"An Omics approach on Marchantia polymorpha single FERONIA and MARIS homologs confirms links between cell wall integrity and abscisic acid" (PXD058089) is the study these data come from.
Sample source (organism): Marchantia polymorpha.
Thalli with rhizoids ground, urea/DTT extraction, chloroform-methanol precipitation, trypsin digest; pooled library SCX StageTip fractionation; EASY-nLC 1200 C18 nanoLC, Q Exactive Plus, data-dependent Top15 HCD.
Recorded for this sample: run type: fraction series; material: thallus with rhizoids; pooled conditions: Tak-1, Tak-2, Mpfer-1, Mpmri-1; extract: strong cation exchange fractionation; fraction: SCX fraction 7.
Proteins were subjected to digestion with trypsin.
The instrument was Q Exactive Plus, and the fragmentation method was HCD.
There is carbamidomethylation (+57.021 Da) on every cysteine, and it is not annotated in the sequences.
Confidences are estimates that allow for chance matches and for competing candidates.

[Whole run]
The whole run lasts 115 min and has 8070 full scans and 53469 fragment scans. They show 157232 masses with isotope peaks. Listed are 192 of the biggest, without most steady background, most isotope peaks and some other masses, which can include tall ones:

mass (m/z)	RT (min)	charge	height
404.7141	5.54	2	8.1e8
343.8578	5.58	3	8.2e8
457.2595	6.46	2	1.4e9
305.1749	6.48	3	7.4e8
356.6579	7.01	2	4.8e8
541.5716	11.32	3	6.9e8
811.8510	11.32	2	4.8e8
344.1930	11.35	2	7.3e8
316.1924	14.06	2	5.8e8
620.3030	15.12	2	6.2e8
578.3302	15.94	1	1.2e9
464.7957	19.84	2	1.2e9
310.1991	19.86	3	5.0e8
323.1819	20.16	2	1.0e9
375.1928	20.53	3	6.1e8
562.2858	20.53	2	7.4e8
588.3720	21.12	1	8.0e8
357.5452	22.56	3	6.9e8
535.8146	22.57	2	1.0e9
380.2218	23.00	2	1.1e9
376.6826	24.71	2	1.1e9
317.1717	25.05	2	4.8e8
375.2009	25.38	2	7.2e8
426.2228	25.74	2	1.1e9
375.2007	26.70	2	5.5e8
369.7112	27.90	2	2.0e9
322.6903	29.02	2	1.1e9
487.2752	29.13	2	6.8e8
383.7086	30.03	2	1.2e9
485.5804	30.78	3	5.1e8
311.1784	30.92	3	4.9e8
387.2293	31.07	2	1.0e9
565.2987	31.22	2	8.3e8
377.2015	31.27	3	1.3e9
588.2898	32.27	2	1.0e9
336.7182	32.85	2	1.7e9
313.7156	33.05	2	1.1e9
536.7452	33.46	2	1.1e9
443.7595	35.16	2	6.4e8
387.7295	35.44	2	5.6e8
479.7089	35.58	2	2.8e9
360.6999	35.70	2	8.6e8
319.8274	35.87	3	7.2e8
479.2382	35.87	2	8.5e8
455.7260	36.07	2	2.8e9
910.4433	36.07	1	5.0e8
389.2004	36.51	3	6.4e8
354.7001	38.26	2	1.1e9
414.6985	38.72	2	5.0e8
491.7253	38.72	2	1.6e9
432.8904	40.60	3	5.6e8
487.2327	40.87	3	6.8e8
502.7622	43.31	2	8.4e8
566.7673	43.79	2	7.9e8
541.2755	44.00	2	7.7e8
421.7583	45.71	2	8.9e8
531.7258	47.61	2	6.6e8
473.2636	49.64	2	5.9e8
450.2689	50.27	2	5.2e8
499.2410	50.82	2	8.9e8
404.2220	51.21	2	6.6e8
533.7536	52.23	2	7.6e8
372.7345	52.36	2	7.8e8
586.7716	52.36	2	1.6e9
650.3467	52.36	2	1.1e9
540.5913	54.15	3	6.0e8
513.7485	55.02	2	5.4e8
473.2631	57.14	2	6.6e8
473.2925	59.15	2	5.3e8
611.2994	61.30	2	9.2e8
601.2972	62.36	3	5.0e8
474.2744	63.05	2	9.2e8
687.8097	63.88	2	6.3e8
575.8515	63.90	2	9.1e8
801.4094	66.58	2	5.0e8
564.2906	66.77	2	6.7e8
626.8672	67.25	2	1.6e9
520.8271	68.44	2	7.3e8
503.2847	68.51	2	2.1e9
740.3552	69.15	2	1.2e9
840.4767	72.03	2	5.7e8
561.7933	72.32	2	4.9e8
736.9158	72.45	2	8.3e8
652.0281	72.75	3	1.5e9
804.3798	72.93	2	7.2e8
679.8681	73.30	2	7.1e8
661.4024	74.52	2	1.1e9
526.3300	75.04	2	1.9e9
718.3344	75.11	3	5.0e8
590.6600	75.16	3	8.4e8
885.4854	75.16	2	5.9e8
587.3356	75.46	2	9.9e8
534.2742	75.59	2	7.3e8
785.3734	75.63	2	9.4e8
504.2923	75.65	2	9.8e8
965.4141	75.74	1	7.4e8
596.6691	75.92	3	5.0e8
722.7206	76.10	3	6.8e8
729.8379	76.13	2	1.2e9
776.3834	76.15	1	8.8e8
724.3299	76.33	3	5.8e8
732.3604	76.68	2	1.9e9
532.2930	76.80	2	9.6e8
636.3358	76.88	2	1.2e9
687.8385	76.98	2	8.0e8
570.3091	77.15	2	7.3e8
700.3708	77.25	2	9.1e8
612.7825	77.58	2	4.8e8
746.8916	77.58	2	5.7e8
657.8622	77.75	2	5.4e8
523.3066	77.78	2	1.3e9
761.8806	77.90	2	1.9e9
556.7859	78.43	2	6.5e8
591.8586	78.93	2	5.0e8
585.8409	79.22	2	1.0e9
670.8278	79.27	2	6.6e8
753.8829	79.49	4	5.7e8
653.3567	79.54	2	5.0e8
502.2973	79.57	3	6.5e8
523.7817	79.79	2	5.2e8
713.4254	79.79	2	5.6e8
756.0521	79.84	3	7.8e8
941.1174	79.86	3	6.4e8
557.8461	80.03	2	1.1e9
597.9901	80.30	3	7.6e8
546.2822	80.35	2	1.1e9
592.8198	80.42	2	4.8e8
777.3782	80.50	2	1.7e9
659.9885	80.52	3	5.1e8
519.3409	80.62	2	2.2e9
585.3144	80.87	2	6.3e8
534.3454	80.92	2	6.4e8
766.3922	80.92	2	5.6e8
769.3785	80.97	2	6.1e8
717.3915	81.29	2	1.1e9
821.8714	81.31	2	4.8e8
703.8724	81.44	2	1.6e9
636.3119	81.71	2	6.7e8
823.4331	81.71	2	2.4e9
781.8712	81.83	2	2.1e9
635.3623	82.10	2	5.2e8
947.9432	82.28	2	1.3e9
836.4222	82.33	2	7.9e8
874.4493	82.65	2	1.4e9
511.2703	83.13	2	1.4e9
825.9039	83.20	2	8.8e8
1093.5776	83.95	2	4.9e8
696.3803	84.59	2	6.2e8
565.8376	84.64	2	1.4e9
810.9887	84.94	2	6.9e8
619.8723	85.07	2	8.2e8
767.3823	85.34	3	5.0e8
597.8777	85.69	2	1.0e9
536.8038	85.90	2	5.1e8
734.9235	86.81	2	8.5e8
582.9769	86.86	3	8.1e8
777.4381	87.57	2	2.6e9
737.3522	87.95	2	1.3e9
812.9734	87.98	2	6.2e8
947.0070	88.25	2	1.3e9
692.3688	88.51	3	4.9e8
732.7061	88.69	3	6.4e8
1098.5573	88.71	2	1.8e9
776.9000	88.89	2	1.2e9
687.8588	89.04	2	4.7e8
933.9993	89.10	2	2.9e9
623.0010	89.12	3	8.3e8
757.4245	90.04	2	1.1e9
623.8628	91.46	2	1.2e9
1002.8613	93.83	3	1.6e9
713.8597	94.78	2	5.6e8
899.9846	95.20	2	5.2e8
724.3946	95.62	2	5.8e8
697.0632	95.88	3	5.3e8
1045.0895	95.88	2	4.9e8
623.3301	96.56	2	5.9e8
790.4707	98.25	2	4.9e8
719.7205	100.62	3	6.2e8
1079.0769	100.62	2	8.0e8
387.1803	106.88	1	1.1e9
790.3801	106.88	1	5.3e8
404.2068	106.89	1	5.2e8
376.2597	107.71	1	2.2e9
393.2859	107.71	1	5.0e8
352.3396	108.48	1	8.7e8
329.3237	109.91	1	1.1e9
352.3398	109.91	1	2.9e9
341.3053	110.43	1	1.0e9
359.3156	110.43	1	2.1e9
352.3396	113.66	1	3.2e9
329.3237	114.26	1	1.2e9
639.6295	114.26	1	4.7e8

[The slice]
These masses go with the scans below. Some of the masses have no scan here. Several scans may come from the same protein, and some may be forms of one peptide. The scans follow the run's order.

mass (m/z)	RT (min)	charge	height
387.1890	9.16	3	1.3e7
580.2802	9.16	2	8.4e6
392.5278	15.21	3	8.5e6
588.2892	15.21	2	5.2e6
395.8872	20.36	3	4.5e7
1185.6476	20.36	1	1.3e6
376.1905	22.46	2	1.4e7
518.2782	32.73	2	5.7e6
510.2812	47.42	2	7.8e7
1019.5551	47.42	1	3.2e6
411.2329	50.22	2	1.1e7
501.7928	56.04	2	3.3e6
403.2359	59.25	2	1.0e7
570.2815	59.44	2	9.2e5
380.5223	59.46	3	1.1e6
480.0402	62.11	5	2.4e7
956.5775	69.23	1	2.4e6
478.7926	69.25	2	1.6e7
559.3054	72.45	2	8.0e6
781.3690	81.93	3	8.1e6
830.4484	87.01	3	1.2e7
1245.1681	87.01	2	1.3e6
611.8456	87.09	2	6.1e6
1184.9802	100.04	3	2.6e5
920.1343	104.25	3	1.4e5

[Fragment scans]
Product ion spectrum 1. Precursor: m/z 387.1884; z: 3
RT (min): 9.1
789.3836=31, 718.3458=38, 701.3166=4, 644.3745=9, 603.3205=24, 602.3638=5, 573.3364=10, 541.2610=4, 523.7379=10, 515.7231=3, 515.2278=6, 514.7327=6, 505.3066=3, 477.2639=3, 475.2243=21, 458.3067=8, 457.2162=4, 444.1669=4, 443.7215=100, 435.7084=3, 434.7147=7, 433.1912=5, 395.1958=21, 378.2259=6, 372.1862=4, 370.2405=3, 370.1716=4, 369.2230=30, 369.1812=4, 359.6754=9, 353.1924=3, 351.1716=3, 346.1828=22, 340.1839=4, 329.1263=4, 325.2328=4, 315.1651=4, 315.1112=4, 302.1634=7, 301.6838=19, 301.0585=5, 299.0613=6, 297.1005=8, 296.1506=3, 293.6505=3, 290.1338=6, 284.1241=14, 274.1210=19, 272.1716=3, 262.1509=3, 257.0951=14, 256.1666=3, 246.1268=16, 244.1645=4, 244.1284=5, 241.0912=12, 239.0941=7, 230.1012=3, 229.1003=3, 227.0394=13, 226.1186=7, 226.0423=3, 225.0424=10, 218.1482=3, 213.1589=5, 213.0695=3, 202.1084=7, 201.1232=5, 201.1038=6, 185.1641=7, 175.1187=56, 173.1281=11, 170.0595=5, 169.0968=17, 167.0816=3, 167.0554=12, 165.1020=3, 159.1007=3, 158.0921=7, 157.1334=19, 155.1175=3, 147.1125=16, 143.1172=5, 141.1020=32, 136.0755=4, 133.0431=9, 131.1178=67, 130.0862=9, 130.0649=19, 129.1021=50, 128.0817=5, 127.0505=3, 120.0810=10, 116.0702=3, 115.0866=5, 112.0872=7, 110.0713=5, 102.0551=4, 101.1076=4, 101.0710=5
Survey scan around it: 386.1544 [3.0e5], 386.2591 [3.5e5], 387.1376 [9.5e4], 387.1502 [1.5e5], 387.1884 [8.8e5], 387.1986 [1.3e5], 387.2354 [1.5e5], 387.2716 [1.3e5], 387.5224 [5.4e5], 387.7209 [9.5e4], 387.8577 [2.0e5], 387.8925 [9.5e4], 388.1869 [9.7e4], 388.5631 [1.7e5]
Candidate: LCPADKEGNR, 99%
From: formate--tetrahydrofolate ligase (Mp_7g15390, A0AAF6BZV5)
Identified fragments: Imm-K at 101.11, Imm-E at 102.06, Imm-R-NH3 at 112.09, Imm-C(cam) at 133.04, y1-NH3 at 158.09, y1 at 175.12, a2 at 246.13, b2 at 274.12, int(PAD) at 284.12, y5-NH3^2+ at 293.65, y8^3+ at 296.15, y5^2+ at 302.16, int(ADK) at 315.17, int(CPA) at 329.13, y3 at 346.18, y6^2+ at 359.68, y7^2+ at 395.20, y8-H2O^2+ at 434.71, y8^2+ at 443.72, y4-H2O at 457.22, y4 at 475.22, y9-H2O^2+ at 514.73, y9-NH3^2+ at 515.23, y9^2+ at 523.74, int(PADKE) at 541.26, y5 at 603.32, y6-NH3 at 701.32, y6 at 718.35, y7 at 789.38

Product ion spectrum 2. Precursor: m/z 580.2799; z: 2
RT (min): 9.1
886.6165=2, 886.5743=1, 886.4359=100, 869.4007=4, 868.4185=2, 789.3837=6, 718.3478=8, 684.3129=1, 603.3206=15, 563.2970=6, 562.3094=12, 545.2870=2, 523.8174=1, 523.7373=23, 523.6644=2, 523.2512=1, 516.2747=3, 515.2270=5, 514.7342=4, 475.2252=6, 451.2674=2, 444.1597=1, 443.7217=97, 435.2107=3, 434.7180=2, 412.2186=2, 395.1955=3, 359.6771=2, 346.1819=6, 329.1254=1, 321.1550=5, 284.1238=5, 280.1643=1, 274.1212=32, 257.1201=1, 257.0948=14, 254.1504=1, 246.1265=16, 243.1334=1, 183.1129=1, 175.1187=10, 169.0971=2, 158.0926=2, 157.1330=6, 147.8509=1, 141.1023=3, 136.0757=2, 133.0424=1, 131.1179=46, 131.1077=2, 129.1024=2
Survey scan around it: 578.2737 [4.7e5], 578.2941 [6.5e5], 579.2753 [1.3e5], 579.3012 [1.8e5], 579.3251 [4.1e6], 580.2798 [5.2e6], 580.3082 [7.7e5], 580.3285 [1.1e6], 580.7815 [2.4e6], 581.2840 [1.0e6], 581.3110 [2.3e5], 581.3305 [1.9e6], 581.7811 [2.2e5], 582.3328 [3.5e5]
Same neutral mass as scan 1, in a different charge state and at about the same time. The peaks in common include scan 1's y4, y5, y6, y6^2+, y7, y7^2+, y8^2+ and y9^2+.
Candidate: LCPADKEGNR, 99%
From: formate--tetrahydrofolate ligase (Mp_7g15390, A0AAF6BZV5)
Identified fragments: Imm-C(cam) at 133.04, int(PA-CO) at 141.10, y1-NH3 at 158.09, int(PA) at 169.10, y1 at 175.12, a2 at 246.13, b2 at 274.12, int(PAD) at 284.12, int(CPA) at 329.13, y3 at 346.18, y6^2+ at 359.68, y7^2+ at 395.20, int(PADK) at 412.22, y8-H2O^2+ at 434.72, y8-NH3^2+ at 435.21, y8^2+ at 443.72, y4 at 475.23, y9-H2O^2+ at 514.73, y9-NH3^2+ at 515.23, y9^2+ at 523.74, y5 at 603.32, y6 at 718.35, y7 at 789.38, y8-H2O at 868.42, y8 at 886.44

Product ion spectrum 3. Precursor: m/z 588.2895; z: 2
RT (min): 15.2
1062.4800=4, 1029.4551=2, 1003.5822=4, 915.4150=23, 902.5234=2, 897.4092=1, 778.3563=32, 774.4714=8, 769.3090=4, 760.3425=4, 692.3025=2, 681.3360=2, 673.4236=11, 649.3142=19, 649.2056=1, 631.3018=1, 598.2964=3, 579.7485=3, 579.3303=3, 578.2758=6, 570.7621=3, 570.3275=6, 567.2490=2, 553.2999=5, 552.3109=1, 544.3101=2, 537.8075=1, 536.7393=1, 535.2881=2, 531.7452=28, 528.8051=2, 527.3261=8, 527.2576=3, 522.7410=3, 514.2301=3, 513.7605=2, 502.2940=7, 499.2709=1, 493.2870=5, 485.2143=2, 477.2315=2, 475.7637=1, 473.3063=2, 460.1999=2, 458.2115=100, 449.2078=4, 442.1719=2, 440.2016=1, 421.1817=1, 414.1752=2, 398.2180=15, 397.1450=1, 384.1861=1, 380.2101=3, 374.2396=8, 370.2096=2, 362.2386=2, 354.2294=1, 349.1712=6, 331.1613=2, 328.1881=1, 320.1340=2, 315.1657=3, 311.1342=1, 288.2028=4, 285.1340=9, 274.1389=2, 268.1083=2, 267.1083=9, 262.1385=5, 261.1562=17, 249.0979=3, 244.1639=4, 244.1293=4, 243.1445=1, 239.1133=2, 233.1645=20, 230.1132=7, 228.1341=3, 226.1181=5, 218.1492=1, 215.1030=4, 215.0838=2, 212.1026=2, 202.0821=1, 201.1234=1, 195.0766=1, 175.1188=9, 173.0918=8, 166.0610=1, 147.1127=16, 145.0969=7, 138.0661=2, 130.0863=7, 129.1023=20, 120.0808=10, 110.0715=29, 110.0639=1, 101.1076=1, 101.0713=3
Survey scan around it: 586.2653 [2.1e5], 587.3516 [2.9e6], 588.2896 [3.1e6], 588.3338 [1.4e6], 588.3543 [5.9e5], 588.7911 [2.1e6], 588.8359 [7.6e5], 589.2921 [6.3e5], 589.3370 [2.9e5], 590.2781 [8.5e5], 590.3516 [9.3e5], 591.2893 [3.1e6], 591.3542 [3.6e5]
Candidate: IFHEATQSDK, 99%
From: formate--tetrahydrofolate ligase (Mp_7g15390, A0AAF6BZV5)
Identified fragments: Imm-Q at 101.07, Imm-K at 101.11, Imm-H at 110.07, Imm-F at 120.08, y1-H2O at 129.10, y1-NH3 at 130.09, int(AT-CO) at 145.10, y1 at 147.11, int(AT) at 173.09, int(TQ-H2O) at 212.10, int(TQ) at 230.11, a2 at 233.16, int(HE-CO) at 239.11, y2-H2O at 244.13, int(HE-H2O) at 249.10, b2 at 261.16, y2 at 262.14, int(HE) at 267.11, int(FH) at 285.13, y3-H2O at 331.16, y3 at 349.17, b3-H2O at 380.21, b3 at 398.22, int(FHE) at 414.18, b8-NH3^2+ at 449.21, y8^2+ at 458.21, y4-NH3 at 460.20, y4 at 477.23, int(FHEA) at 485.21, y9-H2O^2+ at 522.74, b4 at 527.26, y9^2+ at 531.75, y5 at 578.28, b5 at 598.30, y6-H2O at 631.30, y6 at 649.31, b6-H2O at 681.34, y7-H2O at 760.34, y7 at 778.36, b8-NH3 at 897.41, y8 at 915.42, b9 at 1029.46, y9 at 1062.48

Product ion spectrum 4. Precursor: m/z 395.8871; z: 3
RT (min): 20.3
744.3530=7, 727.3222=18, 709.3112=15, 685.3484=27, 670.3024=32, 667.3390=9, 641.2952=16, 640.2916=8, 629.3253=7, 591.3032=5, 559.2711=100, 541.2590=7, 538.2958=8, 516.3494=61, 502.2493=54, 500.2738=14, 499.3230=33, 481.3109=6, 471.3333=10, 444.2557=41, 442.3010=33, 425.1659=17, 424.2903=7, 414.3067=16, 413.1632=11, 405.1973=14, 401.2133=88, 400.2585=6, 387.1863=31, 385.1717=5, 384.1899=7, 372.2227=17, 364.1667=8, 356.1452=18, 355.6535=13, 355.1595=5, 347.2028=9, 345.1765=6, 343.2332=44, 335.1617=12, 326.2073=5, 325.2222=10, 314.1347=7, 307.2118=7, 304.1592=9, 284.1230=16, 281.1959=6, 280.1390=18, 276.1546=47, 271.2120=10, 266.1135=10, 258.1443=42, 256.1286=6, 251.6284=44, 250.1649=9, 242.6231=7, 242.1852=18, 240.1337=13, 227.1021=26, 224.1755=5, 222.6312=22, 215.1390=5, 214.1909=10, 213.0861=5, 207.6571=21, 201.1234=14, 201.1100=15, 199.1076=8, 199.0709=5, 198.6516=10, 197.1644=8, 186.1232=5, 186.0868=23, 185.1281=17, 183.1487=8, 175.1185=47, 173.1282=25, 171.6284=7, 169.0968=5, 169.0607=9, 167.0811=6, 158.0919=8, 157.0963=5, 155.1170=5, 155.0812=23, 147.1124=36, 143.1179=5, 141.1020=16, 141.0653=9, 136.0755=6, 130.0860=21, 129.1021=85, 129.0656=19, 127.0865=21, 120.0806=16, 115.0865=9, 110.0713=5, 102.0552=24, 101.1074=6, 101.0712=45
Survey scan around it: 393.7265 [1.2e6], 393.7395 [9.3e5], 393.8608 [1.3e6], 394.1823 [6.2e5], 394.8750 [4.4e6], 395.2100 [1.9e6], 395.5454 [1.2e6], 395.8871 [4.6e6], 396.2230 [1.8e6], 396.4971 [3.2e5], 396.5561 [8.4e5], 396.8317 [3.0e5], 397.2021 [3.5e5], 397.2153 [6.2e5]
Candidate: KITVGQGPEEK, 99%
From: formate--tetrahydrofolate ligase (Mp_7g15390, A0AAF6BZV5)
Identified fragments: Imm-Q at 101.07, a1 at 101.11, Imm-E at 102.06, y1-H2O at 129.10, y1-NH3 at 130.09, y1 at 147.11, a2 at 214.19, b2-H2O at 224.18, b2 at 242.19, y4-H2O^2+ at 242.62, b5^2+ at 250.16, y4^2+ at 251.63, y2-H2O at 258.14, int(GPE-H2O) at 266.11, y2 at 276.15, y5^2+ at 280.14, int(GPE) at 284.12, b3-H2O at 325.22, b3-NH3 at 326.21, y6-H2O^2+ at 335.16, b3 at 343.23, int(PEE) at 356.15, y7-NH3^2+ at 364.17, y3-H2O at 387.19, y3 at 405.20, int(GPEE) at 413.16, a4 at 414.31, b4-H2O at 424.29, b4 at 442.30, b5-H2O at 481.31, b5 at 499.32, y4 at 502.25, y5-H2O at 541.26, y5 at 559.27, y6-NH3 at 670.30, y7-NH3 at 727.32, y7 at 744.35

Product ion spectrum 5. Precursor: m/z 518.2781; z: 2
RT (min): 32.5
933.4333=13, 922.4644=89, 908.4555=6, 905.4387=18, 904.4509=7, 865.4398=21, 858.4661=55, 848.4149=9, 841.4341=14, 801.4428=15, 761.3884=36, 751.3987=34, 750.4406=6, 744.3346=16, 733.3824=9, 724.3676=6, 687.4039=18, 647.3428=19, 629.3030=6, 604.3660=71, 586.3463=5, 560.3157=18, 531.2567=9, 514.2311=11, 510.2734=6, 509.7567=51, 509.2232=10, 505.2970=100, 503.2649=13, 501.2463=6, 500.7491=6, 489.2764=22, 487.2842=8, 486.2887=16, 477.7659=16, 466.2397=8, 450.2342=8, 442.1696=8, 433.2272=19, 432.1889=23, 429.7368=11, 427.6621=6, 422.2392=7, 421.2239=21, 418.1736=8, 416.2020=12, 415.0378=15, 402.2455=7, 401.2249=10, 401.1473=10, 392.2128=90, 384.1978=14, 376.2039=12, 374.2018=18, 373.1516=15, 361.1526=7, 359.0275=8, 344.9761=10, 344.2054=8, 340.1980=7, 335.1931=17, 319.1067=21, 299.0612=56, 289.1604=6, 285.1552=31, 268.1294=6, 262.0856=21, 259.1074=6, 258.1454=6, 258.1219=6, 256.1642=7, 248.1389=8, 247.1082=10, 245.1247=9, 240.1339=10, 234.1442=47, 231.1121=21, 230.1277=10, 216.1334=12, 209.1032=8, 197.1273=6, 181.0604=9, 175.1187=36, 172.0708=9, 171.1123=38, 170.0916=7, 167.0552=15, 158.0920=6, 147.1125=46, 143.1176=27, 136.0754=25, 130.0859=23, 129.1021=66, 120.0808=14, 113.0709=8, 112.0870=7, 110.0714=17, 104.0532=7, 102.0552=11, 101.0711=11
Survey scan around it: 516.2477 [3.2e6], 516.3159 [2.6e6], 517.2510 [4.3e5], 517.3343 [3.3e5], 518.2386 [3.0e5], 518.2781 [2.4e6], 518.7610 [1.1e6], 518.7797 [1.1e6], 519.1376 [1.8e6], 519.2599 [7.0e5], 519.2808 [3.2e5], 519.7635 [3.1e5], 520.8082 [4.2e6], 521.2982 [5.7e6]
Candidate: LGNM[+15.9949]VLGTSK, 99%
From: formate--tetrahydrofolate ligase (Mp_7g15390, A0AAF6BZV5)
Identified fragments: Imm-M at 104.05, y1-H2O at 129.10, y1-NH3 at 130.09, a2 at 143.12, y1 at 147.11, b2 at 171.11, int(GN) at 172.07, y2-H2O at 216.13, y2 at 234.14, int(M[+15.9949]V) at 247.11, int(NM[+15.9949]) at 262.09, b3-NH3 at 268.13, b3 at 285.16, int(GNM[+15.9949]) at 319.11, y3 at 335.19, y7-CH4SO^2+ at 344.21, int(NM[+15.9949]V) at 361.15, y4-H2O at 374.20, y7^2+ at 376.20, y4 at 392.21, y8-CH4SO^2+ at 401.22, int(GNM[+15.9949]V) at 418.17, b4 at 432.19, y8^2+ at 433.23, y5-H2O at 487.28, a5 at 503.26, y5 at 505.30, b5-NH3 at 514.23, b5 at 531.26, y6 at 604.37, y7-CH4SO at 687.40, y7-H2O at 733.38, y7 at 751.40, y8-CH4SO at 801.44, y8-NH3 at 848.41, y9-CH4SO at 858.47, y8 at 865.44, y9-H2O at 904.45, y9-NH3 at 905.44, y9 at 922.46

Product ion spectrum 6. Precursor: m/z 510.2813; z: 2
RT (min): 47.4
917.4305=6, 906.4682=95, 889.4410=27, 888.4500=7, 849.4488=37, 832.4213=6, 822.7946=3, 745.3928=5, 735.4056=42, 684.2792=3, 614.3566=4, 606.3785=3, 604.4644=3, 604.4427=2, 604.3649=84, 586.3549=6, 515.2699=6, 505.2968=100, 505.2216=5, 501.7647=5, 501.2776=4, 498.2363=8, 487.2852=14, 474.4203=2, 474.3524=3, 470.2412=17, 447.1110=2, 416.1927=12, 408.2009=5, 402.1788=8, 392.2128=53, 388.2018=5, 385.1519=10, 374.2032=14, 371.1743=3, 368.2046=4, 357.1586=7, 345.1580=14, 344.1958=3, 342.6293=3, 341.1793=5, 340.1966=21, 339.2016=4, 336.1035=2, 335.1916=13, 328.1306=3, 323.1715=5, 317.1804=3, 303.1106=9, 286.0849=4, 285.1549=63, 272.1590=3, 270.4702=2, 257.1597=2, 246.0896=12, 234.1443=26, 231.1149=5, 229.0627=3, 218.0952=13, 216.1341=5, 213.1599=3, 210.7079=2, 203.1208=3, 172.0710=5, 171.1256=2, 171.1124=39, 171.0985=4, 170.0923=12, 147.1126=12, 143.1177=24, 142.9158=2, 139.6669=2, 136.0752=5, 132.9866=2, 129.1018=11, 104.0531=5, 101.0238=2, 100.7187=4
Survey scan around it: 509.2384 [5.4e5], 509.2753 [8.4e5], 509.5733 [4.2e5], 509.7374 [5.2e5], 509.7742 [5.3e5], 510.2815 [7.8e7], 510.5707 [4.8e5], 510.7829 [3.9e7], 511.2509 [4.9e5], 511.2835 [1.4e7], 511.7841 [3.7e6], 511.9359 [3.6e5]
Relative to scan 5, this peptide measures about 15.99 Da lighter. The peaks in common include scan 5's b2, b3, y1, y2, y3, y4, y5 and y6. Moved by the same mass, divided by the ion's charge: scan 5's b4 to 416.19, y7 to 735.41, y7^2+ to 368.20, y8 to 849.45, y9 to 906.47.
Candidate: LGNMVLGTSK, 99%
From: formate--tetrahydrofolate ligase (Mp_7g15390, A0AAF6BZV5)
Identified fragments: Imm-M at 104.05, y1-H2O at 129.10, a2 at 143.12, y1 at 147.11, b2 at 171.11, int(GN) at 172.07, int(MV-CO) at 203.12, int(VL) at 213.16, y2-H2O at 216.13, int(NM-CO) at 218.10, int(MV) at 231.11, y2 at 234.14, int(NM) at 246.09, a3 at 257.16, int(LGT) at 272.16, b3 at 285.15, int(GNM) at 303.11, y3-H2O at 317.18, y3 at 335.19, int(NMV) at 345.16, y7^2+ at 368.20, y4-H2O at 374.20, a4 at 388.20, y4 at 392.21, int(GNMV) at 402.18, b4 at 416.19, y5-H2O at 487.29, b5-NH3 at 498.24, p-H2O^2+ at 501.28, p-NH3^2+ at 501.76, y5 at 505.30, y6-H2O at 586.35, y6 at 604.36, y7 at 735.41, y8-NH3 at 832.42, y8 at 849.45, y9-H2O at 888.45, y9-NH3 at 889.44, y9 at 906.47

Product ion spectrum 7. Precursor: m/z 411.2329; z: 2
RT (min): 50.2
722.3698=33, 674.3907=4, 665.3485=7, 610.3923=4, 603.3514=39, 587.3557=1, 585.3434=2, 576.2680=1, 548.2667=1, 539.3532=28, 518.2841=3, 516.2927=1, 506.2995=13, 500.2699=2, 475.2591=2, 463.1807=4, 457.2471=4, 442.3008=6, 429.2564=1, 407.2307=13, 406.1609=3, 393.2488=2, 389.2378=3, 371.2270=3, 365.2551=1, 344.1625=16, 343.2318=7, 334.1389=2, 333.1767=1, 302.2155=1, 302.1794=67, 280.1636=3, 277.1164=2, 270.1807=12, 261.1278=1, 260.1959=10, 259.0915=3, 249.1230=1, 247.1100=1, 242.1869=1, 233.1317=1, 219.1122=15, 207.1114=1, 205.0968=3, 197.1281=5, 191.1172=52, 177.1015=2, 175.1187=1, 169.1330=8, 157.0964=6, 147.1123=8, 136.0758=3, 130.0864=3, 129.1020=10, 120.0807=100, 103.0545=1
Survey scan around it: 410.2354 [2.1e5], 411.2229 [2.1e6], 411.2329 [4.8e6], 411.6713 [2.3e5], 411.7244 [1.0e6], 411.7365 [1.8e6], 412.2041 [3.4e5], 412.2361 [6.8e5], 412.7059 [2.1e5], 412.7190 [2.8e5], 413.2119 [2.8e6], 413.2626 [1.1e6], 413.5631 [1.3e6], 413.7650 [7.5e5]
Candidate: FAPVM[+15.9949]LK, 99%
From: formate--tetrahydrofolate ligase (Mp_7g15390, A0AAF6BZV5)
Identified fragments: Imm-F at 120.08, y1-H2O at 129.10, y1-NH3 at 130.09, y1 at 147.11, int(PV-CO) at 169.13, a2 at 191.12, int(PV) at 197.13, b2 at 219.11, int(M[+15.9949]L-CO) at 233.13, y2-H2O at 242.19, int(VM[+15.9949]) at 247.11, y2 at 260.20, int(M[+15.9949]L) at 261.13, y5-CH4SO^2+ at 270.18, y5^2+ at 302.18, y3-CH4SO at 343.23, int(PVM[+15.9949]) at 344.16, y3 at 407.23, y4-CH4SO at 442.30, int(PVM[+15.9949]L) at 457.25, y4 at 506.30, y5-CH4SO at 539.35, y5 at 603.35, y6-CH4SO at 610.39, y6 at 674.39
Probable co-eluting peptide: VGFEELK [z=2] - b2 at 157.10, y3 at 389.24, y4 at 518.28, y5 at 665.35, y6 at 722.37

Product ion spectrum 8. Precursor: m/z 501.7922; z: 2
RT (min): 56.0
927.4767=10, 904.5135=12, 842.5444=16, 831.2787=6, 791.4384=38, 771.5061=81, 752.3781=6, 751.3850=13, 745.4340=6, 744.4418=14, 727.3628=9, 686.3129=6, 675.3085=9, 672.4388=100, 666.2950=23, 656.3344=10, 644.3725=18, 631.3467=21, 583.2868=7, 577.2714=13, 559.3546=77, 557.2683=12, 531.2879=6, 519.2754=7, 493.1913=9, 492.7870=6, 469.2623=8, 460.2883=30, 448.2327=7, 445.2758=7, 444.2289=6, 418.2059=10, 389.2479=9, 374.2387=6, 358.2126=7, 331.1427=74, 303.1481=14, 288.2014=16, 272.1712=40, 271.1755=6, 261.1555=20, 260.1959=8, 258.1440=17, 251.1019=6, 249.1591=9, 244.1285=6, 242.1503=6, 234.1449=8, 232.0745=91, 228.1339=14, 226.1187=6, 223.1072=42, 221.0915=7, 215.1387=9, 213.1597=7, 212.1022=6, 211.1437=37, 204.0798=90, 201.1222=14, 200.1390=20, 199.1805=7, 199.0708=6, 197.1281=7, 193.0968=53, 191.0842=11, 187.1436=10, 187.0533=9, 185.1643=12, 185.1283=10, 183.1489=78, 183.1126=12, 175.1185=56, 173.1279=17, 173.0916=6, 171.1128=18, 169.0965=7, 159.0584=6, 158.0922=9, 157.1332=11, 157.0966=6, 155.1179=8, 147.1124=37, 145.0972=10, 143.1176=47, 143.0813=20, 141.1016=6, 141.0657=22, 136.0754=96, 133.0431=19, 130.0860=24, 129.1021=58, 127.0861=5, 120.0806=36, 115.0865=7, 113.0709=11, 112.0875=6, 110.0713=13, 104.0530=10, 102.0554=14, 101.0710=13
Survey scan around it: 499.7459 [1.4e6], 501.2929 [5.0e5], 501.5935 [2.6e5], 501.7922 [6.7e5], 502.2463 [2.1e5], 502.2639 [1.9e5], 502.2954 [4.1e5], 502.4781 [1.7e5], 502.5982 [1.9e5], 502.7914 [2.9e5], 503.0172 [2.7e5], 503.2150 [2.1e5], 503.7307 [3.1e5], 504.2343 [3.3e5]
Candidate: CAVIVATIR, 99%
From: formate--tetrahydrofolate ligase (Mp_7g15390, A0AAF6BZV5)
Identified fragments: Imm-R-NH3 at 112.09, a1 at 133.04, y1-NH3 at 158.09, y1 at 175.12, a2 at 204.08, b2 at 232.07, y2-NH3 at 271.18, y2 at 288.20, a3 at 303.15, b3 at 331.14, y3 at 389.25, b4 at 444.23, y4 at 460.29, p-H2O^2+ at 492.79, y5 at 559.35, y6 at 672.44, y7 at 771.51, y8 at 842.54

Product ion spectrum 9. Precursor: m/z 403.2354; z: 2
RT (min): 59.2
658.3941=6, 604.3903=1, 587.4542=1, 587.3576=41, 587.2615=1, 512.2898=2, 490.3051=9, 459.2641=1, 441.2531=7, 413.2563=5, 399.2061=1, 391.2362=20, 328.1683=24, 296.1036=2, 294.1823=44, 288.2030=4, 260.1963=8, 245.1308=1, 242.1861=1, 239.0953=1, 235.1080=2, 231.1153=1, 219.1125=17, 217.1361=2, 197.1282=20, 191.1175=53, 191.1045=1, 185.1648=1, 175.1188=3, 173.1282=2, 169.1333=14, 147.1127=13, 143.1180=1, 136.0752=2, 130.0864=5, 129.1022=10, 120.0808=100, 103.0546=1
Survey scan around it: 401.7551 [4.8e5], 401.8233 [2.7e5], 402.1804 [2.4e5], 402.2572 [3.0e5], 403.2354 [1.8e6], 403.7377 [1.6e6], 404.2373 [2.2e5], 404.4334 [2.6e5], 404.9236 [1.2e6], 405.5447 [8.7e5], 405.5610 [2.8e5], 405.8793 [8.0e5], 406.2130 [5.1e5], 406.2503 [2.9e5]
Against scan 7, the neutral mass is about 15.99 Da lighter. Recurring here: scan 7's b2, y1 and y2. Shifted by that mass, divided by the ion's charge: scan 7's y3 to 391.24, y4 to 490.31, y5 to 587.36, y5^2+ to 294.18, y6 to 658.39.
Candidate: FAPVMLK, 99%
From: formate--tetrahydrofolate ligase (Mp_7g15390, A0AAF6BZV5)
Identified fragments: Imm-F at 120.08, y1-H2O at 129.10, y1-NH3 at 130.09, y1 at 147.11, int(PV-CO) at 169.13, a2 at 191.12, int(PV) at 197.13, int(ML-CO) at 217.14, b2 at 219.11, int(VM) at 231.12, y2-H2O at 242.19, int(ML) at 245.13, y2 at 260.20, y5^2+ at 294.18, int(PVM) at 328.17, y3 at 391.24, int(APVM) at 399.21, int(PVML) at 441.25, y4 at 490.31, y5 at 587.36, y6 at 658.39

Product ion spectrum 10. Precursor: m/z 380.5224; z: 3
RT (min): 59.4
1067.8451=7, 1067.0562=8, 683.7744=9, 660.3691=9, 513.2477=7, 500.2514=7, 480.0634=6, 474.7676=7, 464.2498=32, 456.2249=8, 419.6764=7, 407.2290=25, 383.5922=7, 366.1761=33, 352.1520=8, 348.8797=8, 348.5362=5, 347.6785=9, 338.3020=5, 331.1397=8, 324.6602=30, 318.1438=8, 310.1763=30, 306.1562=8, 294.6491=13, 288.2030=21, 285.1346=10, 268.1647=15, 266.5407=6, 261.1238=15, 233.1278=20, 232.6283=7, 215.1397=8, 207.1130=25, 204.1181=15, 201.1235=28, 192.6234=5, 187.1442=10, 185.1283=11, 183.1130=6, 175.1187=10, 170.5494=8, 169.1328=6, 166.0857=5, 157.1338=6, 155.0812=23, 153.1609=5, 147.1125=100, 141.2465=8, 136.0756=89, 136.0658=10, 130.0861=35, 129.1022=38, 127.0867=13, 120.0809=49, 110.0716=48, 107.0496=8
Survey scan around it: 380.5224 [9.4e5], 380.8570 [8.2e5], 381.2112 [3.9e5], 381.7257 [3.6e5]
Candidate: DIHFYGPYK, 99%
From: formate--tetrahydrofolate ligase (Mp_7g15390, A0AAF6BZV5)
Identified fragments: Imm-H at 110.07, Imm-F at 120.08, int(GP-CO) at 127.09, y1-H2O at 129.10, y1-NH3 at 130.09, Imm-Y at 136.08, y1 at 147.11, int(GP) at 155.08, a2 at 201.12, y3^2+ at 204.12, y4^2+ at 232.63, int(PY-CO) at 233.13, int(PY) at 261.12, int(HF) at 285.13, y2 at 310.18, int(YGP) at 318.14, b3 at 366.18, y3 at 407.23, y7^2+ at 456.22, y4 at 464.25, b4 at 513.25

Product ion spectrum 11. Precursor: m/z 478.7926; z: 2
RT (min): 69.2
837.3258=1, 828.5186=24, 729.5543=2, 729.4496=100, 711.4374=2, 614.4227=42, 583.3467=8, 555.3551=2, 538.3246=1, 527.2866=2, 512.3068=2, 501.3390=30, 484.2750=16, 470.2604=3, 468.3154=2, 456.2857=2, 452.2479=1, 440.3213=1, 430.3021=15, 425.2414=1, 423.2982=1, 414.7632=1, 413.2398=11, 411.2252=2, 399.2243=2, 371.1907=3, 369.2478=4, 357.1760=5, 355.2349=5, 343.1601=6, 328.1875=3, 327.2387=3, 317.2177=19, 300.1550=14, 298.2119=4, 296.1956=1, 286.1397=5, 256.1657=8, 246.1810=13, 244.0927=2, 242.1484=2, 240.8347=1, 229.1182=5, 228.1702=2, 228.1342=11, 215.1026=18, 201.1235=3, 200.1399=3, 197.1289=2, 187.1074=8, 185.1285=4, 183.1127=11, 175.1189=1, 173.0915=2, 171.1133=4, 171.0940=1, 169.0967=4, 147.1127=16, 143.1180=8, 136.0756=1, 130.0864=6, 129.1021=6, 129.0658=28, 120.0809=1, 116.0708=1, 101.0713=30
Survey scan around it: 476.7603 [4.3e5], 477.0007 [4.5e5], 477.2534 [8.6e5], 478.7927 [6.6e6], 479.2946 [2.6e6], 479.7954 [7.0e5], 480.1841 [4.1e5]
Candidate: GAVDLALAVK, 99%
From: formate--tetrahydrofolate ligase (Mp_7g15390, A0AAF6BZV5)
Identified fragments: a2 at 101.07, b2 at 129.07, y1-H2O at 129.10, y1-NH3 at 130.09, int(AV-CO) at 143.12, y1 at 147.11, int(AV) at 171.11, int(LA) at 185.13, int(VD-CO) at 187.11, a3 at 200.14, int(DL-CO) at 201.12, int(VD) at 215.10, b3 at 228.13, y2-H2O at 228.17, int(DL) at 229.12, y2 at 246.18, int(ALA) at 256.17, int(AVD) at 286.14, int(LAL) at 298.21, int(DLA) at 300.16, y3 at 317.22, int(VDL) at 328.19, b4 at 343.16, int(ALAV) at 355.23, int(LALA) at 369.25, int(AVDL) at 399.22, int(DLAL) at 413.24, y8^2+ at 414.76, y4 at 430.30, y5 at 501.34, b6 at 527.29, y6 at 614.42, y7-H2O at 711.44, y7 at 729.45, y8 at 828.52

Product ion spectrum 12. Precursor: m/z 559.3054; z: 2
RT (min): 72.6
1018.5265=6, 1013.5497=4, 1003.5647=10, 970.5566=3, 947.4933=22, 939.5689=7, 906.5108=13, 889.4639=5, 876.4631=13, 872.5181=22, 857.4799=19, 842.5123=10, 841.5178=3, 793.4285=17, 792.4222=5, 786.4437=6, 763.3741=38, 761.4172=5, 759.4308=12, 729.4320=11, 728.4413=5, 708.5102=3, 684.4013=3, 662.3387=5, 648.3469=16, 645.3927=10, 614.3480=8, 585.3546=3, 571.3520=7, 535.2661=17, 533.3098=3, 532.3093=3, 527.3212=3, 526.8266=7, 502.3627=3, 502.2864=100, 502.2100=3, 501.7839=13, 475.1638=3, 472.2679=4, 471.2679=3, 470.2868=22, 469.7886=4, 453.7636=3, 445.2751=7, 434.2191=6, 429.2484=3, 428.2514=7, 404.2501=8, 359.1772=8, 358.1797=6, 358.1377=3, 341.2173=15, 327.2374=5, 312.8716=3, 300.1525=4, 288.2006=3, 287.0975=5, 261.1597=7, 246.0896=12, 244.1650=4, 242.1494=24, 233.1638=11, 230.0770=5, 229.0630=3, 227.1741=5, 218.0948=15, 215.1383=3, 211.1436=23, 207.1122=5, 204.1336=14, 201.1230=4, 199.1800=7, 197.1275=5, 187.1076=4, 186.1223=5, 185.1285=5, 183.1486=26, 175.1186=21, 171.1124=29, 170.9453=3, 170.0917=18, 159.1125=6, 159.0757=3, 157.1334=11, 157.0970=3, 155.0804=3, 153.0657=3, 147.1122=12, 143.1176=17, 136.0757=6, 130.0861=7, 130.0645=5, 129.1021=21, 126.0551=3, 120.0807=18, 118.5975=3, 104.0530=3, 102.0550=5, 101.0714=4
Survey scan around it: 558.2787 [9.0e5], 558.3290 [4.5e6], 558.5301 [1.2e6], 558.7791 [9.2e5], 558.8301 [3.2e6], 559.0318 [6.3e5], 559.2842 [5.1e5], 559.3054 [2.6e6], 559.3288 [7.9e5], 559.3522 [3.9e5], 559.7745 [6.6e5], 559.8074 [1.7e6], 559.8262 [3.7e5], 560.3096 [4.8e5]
Candidate: VAAIDLTAMGR, 99%
From: AB hydrolase-1 domain-containing protein (AXG93_2528s1930, A0A176WRB1)
Identified fragments: Imm-M at 104.05, a2 at 143.12, b2 at 171.11, y1 at 175.12, b3 at 242.15, int(AID) at 300.15, y4 at 434.22, y5 at 535.27, y6 at 648.35, b7 at 684.40, y7 at 763.37, y8 at 876.46, y9 at 947.49, y10 at 1018.53
Probable co-eluting peptide: IPLM[+15.9949]IQSLGK [z=2] - y1 at 147.11, y2 at 204.13, b2 at 211.14, y4 at 404.25, y5 at 532.31, y6 at 645.39, y7 at 792.42

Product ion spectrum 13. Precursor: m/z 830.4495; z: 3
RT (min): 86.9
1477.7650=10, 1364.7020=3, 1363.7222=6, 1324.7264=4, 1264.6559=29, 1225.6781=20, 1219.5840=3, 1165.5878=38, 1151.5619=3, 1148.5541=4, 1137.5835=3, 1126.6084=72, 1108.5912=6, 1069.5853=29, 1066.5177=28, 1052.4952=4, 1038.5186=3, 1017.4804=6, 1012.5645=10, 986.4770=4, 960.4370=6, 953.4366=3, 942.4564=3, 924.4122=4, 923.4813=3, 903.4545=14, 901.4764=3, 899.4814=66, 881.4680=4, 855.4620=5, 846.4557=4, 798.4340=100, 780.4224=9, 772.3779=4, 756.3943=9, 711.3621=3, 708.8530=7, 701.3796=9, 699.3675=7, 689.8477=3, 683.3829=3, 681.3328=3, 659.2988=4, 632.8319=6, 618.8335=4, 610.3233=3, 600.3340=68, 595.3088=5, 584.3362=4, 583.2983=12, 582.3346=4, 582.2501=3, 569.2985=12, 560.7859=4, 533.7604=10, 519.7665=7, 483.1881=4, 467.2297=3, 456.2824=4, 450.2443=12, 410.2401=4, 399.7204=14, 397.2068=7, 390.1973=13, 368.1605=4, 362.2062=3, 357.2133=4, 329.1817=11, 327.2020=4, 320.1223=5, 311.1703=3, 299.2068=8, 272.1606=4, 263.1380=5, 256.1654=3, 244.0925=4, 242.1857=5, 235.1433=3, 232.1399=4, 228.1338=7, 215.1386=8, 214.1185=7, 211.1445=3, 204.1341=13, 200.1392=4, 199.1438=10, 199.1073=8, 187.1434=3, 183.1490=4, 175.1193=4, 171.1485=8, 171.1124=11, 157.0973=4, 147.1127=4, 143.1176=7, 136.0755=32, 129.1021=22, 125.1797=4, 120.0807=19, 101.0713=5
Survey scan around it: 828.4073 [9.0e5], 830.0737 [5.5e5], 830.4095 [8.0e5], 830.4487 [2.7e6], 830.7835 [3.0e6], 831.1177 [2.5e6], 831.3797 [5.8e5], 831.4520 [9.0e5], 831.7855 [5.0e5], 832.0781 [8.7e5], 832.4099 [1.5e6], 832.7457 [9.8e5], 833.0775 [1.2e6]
Candidate: LKDVQDGFYVVVGGITPTPLGEGK, 99%
From: formate--tetrahydrofolate ligase (Mp_7g15390, A0AAF6BZV5)
Identified fragments: Imm-Q at 101.07, Imm-F at 120.08, y1-H2O at 129.10, Imm-Y at 136.08, int(GI-CO) at 143.12, y1 at 147.11, int(VG) at 157.10, int(GI) at 171.11, int(VV-CO) at 171.15, int(PL-CO) at 183.15, int(IT-CO) at 187.14, int(TP) at 199.11, int(VV) at 199.14, int(VQ-CO) at 200.14, y2 at 204.13, int(PL) at 211.14, int(VGG) at 214.12, int(IT) at 215.14, int(VQ) at 228.13, int(YV-CO) at 235.14, b2 at 242.19, int(QD) at 244.09, int(VVG) at 256.17, int(YV) at 263.14, int(GIT) at 272.16, int(DGF) at 320.12, int(VGGI) at 327.20, int(GGIT) at 329.18, b3 at 357.21, int(YVV) at 362.21, int(GFY) at 368.16, y4 at 390.20, int(TPTP) at 397.21, y8^2+ at 399.72, y9^2+ at 450.24, b4 at 456.28, int(GFYV) at 467.23, int(DGFY) at 483.19, b9^2+ at 533.76, b10^2+ at 583.30, b5 at 584.34, int(PTPLGE) at 595.31, y6 at 600.33, b11^2+ at 632.83, b6 at 699.37, y7 at 701.38, b7 at 756.39, y8-H2O at 780.42, y8 at 798.43, b16^2+ at 846.46, y9-H2O at 881.47, y9 at 899.48, b8 at 903.45, y10 at 1012.56, a9 at 1038.52, b9 at 1066.52, y11 at 1069.59, y12-H2O at 1108.59, y12 at 1126.61, b10-NH3 at 1148.55, b10 at 1165.59, y13 at 1225.68, b11 at 1264.66, b12 at 1363.72, b14 at 1477.77

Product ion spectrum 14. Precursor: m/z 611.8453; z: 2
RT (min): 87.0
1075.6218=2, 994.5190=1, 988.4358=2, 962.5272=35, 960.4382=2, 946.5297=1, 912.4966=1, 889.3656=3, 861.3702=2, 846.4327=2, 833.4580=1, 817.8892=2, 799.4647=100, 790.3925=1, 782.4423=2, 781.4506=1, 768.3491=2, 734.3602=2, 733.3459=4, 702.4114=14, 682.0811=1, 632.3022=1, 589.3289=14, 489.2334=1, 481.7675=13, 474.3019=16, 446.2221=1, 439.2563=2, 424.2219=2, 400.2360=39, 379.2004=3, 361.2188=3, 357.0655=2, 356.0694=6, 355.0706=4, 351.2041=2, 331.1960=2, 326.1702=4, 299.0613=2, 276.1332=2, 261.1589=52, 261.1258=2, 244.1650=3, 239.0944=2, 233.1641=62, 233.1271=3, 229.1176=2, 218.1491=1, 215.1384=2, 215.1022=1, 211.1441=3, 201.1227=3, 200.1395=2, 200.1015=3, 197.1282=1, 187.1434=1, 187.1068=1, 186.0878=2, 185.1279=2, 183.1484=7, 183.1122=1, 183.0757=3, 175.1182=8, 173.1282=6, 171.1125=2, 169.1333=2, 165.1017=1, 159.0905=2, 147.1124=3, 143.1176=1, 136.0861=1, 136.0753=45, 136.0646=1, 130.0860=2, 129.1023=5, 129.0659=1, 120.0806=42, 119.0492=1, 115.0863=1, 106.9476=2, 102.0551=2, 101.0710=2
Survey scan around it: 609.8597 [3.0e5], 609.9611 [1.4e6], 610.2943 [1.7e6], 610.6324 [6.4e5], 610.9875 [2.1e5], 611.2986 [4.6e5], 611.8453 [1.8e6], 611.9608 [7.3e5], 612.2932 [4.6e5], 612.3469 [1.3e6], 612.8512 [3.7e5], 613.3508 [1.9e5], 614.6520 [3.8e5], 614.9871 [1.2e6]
Candidate: FLYPLDLSVR, 99%
From: formate--tetrahydrofolate ligase (Mp_7g15390, A0AAF6BZV5)
Identified fragments: Imm-F at 120.08, Imm-Y at 136.08, int(LS-CO) at 173.13, y1 at 175.12, int(LS-H2O) at 183.11, int(PL-CO) at 183.15, int(SV) at 187.11, int(LS) at 201.12, int(PL) at 211.14, int(LD) at 229.12, a2 at 233.16, b2 at 261.16, int(PLD) at 326.17, y3 at 361.22, y7^2+ at 400.24, b3 at 424.22, int(PLDL) at 439.26, y4 at 474.30, y8^2+ at 481.77, int(YPLD) at 489.23, y5 at 589.33, y6 at 702.41, y7-H2O at 781.45, y7-NH3 at 782.44, y7 at 799.46, y8 at 962.53

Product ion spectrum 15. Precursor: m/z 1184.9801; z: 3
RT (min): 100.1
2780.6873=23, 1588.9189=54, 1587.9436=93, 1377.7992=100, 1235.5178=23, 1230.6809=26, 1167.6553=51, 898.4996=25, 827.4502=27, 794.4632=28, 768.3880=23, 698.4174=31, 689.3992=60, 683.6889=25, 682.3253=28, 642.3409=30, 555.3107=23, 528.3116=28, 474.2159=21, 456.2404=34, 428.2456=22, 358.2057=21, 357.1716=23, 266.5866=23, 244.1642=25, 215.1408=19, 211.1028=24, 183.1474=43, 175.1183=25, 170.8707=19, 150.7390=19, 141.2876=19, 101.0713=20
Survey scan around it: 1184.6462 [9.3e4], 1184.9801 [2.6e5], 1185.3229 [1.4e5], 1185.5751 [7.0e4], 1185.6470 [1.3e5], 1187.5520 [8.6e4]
Candidate: LENVVSPTPADIDIANSVEPLPIGVIAEGLGLNPK via the M+1 peak, 90%
From: formate--tetrahydrofolate ligase (Mp_7g15390, A0AAF6BZV5)
Identified fragments: a2 at 215.14, y2 at 244.16, b3 at 357.17, y3 at 358.21, a4 at 428.25, b4 at 456.24, y5 at 528.31, b5 at 555.31, b6 at 642.34, y14^2+ at 689.40, y7 at 698.42, y16^2+ at 794.46, y8 at 827.45, y9 at 898.50, y12 at 1167.66, y14 at 1377.80, y16 at 1587.94

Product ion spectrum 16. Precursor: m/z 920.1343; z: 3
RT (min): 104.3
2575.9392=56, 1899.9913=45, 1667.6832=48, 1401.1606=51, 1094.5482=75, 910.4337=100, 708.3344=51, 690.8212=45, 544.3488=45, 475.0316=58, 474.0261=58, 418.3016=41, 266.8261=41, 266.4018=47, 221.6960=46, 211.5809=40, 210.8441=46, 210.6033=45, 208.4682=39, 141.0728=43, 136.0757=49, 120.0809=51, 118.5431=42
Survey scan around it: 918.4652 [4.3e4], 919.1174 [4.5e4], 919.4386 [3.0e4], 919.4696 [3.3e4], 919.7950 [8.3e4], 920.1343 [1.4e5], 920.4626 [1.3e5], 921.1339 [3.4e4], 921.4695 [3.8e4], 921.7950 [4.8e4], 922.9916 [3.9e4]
Candidate: ETGYDIAVASEIMAVLALTTSLADM[+15.9949]R via the M+1 peak, 60%
From: formate--tetrahydrofolate ligase (Mp_7g15390, A0AAF6BZV5), if the peptide is right
Identified fragments: Imm-Y at 136.08, y6 at 708.33, y8 at 910.43, y10 at 1094.55

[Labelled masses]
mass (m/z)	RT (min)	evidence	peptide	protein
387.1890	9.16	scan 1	LCPADKEGNR	formate--tetrahydrofolate ligase (A0AAF6BZV5)
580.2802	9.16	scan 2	LCPADKEGNR	formate--tetrahydrofolate ligase (A0AAF6BZV5)
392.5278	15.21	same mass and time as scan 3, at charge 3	IFHEATQSDK	formate--tetrahydrofolate ligase (A0AAF6BZV5)
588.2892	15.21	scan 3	IFHEATQSDK	formate--tetrahydrofolate ligase (A0AAF6BZV5)
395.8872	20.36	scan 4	KITVGQGPEEK	formate--tetrahydrofolate ligase (A0AAF6BZV5)
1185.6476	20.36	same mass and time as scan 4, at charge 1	KITVGQGPEEK	formate--tetrahydrofolate ligase (A0AAF6BZV5)
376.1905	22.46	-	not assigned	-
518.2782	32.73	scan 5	LGNM[+15.9949]VLGTSK	formate--tetrahydrofolate ligase (A0AAF6BZV5)
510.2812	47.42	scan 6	LGNMVLGTSK	formate--tetrahydrofolate ligase (A0AAF6BZV5)
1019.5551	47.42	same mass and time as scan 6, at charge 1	LGNMVLGTSK	formate--tetrahydrofolate ligase (A0AAF6BZV5)
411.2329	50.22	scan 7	FAPVM[+15.9949]LK	formate--tetrahydrofolate ligase (A0AAF6BZV5)
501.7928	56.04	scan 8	CAVIVATIR	formate--tetrahydrofolate ligase (A0AAF6BZV5)
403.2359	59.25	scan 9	FAPVMLK	formate--tetrahydrofolate ligase (A0AAF6BZV5)
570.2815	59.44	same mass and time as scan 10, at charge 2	DIHFYGPYK	formate--tetrahydrofolate ligase (A0AAF6BZV5)
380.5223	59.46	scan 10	DIHFYGPYK	formate--tetrahydrofolate ligase (A0AAF6BZV5)
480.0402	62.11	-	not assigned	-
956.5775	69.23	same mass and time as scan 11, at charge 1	GAVDLALAVK	formate--tetrahydrofolate ligase (A0AAF6BZV5)
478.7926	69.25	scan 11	GAVDLALAVK	formate--tetrahydrofolate ligase (A0AAF6BZV5)
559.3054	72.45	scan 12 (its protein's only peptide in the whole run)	VAAIDLTAMGR	AB hydrolase-1 domain-containing protein (A0A176WRB1) (rests on one peptide)
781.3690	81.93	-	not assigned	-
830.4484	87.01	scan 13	LKDVQDGFYVVVGGITPTPLGEGK	formate--tetrahydrofolate ligase (A0AAF6BZV5)
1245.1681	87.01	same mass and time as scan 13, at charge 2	LKDVQDGFYVVVGGITPTPLGEGK	formate--tetrahydrofolate ligase (A0AAF6BZV5)
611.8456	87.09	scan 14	FLYPLDLSVR	formate--tetrahydrofolate ligase (A0AAF6BZV5)
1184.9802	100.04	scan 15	LENVVSPTPADIDIANSVEPLPIGVIAEGLGLNPK via the M+1 peak	formate--tetrahydrofolate ligase (A0AAF6BZV5)
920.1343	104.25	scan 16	ETGYDIAVASEIMAVLALTTSLADM[+15.9949]R via the M+1 peak (uncertain)	formate--tetrahydrofolate ligase (A0AAF6BZV5), if the peptide is right

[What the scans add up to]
- Scans 1, 2, 3, 4, 5, 6, 7, 8, 9, 10, 11, 13, 14 and 15: 11 peptides of formate--tetrahydrofolate ligase (Mp_7g15390, A0AAF6BZV5). These scans cover residues 7-50, 61-84, 162-171, 177-186, 188-194, 242-252, 285-294, 393-401, 493-502 and 514-523 of its 634 residues. Scan 16 may belong here too.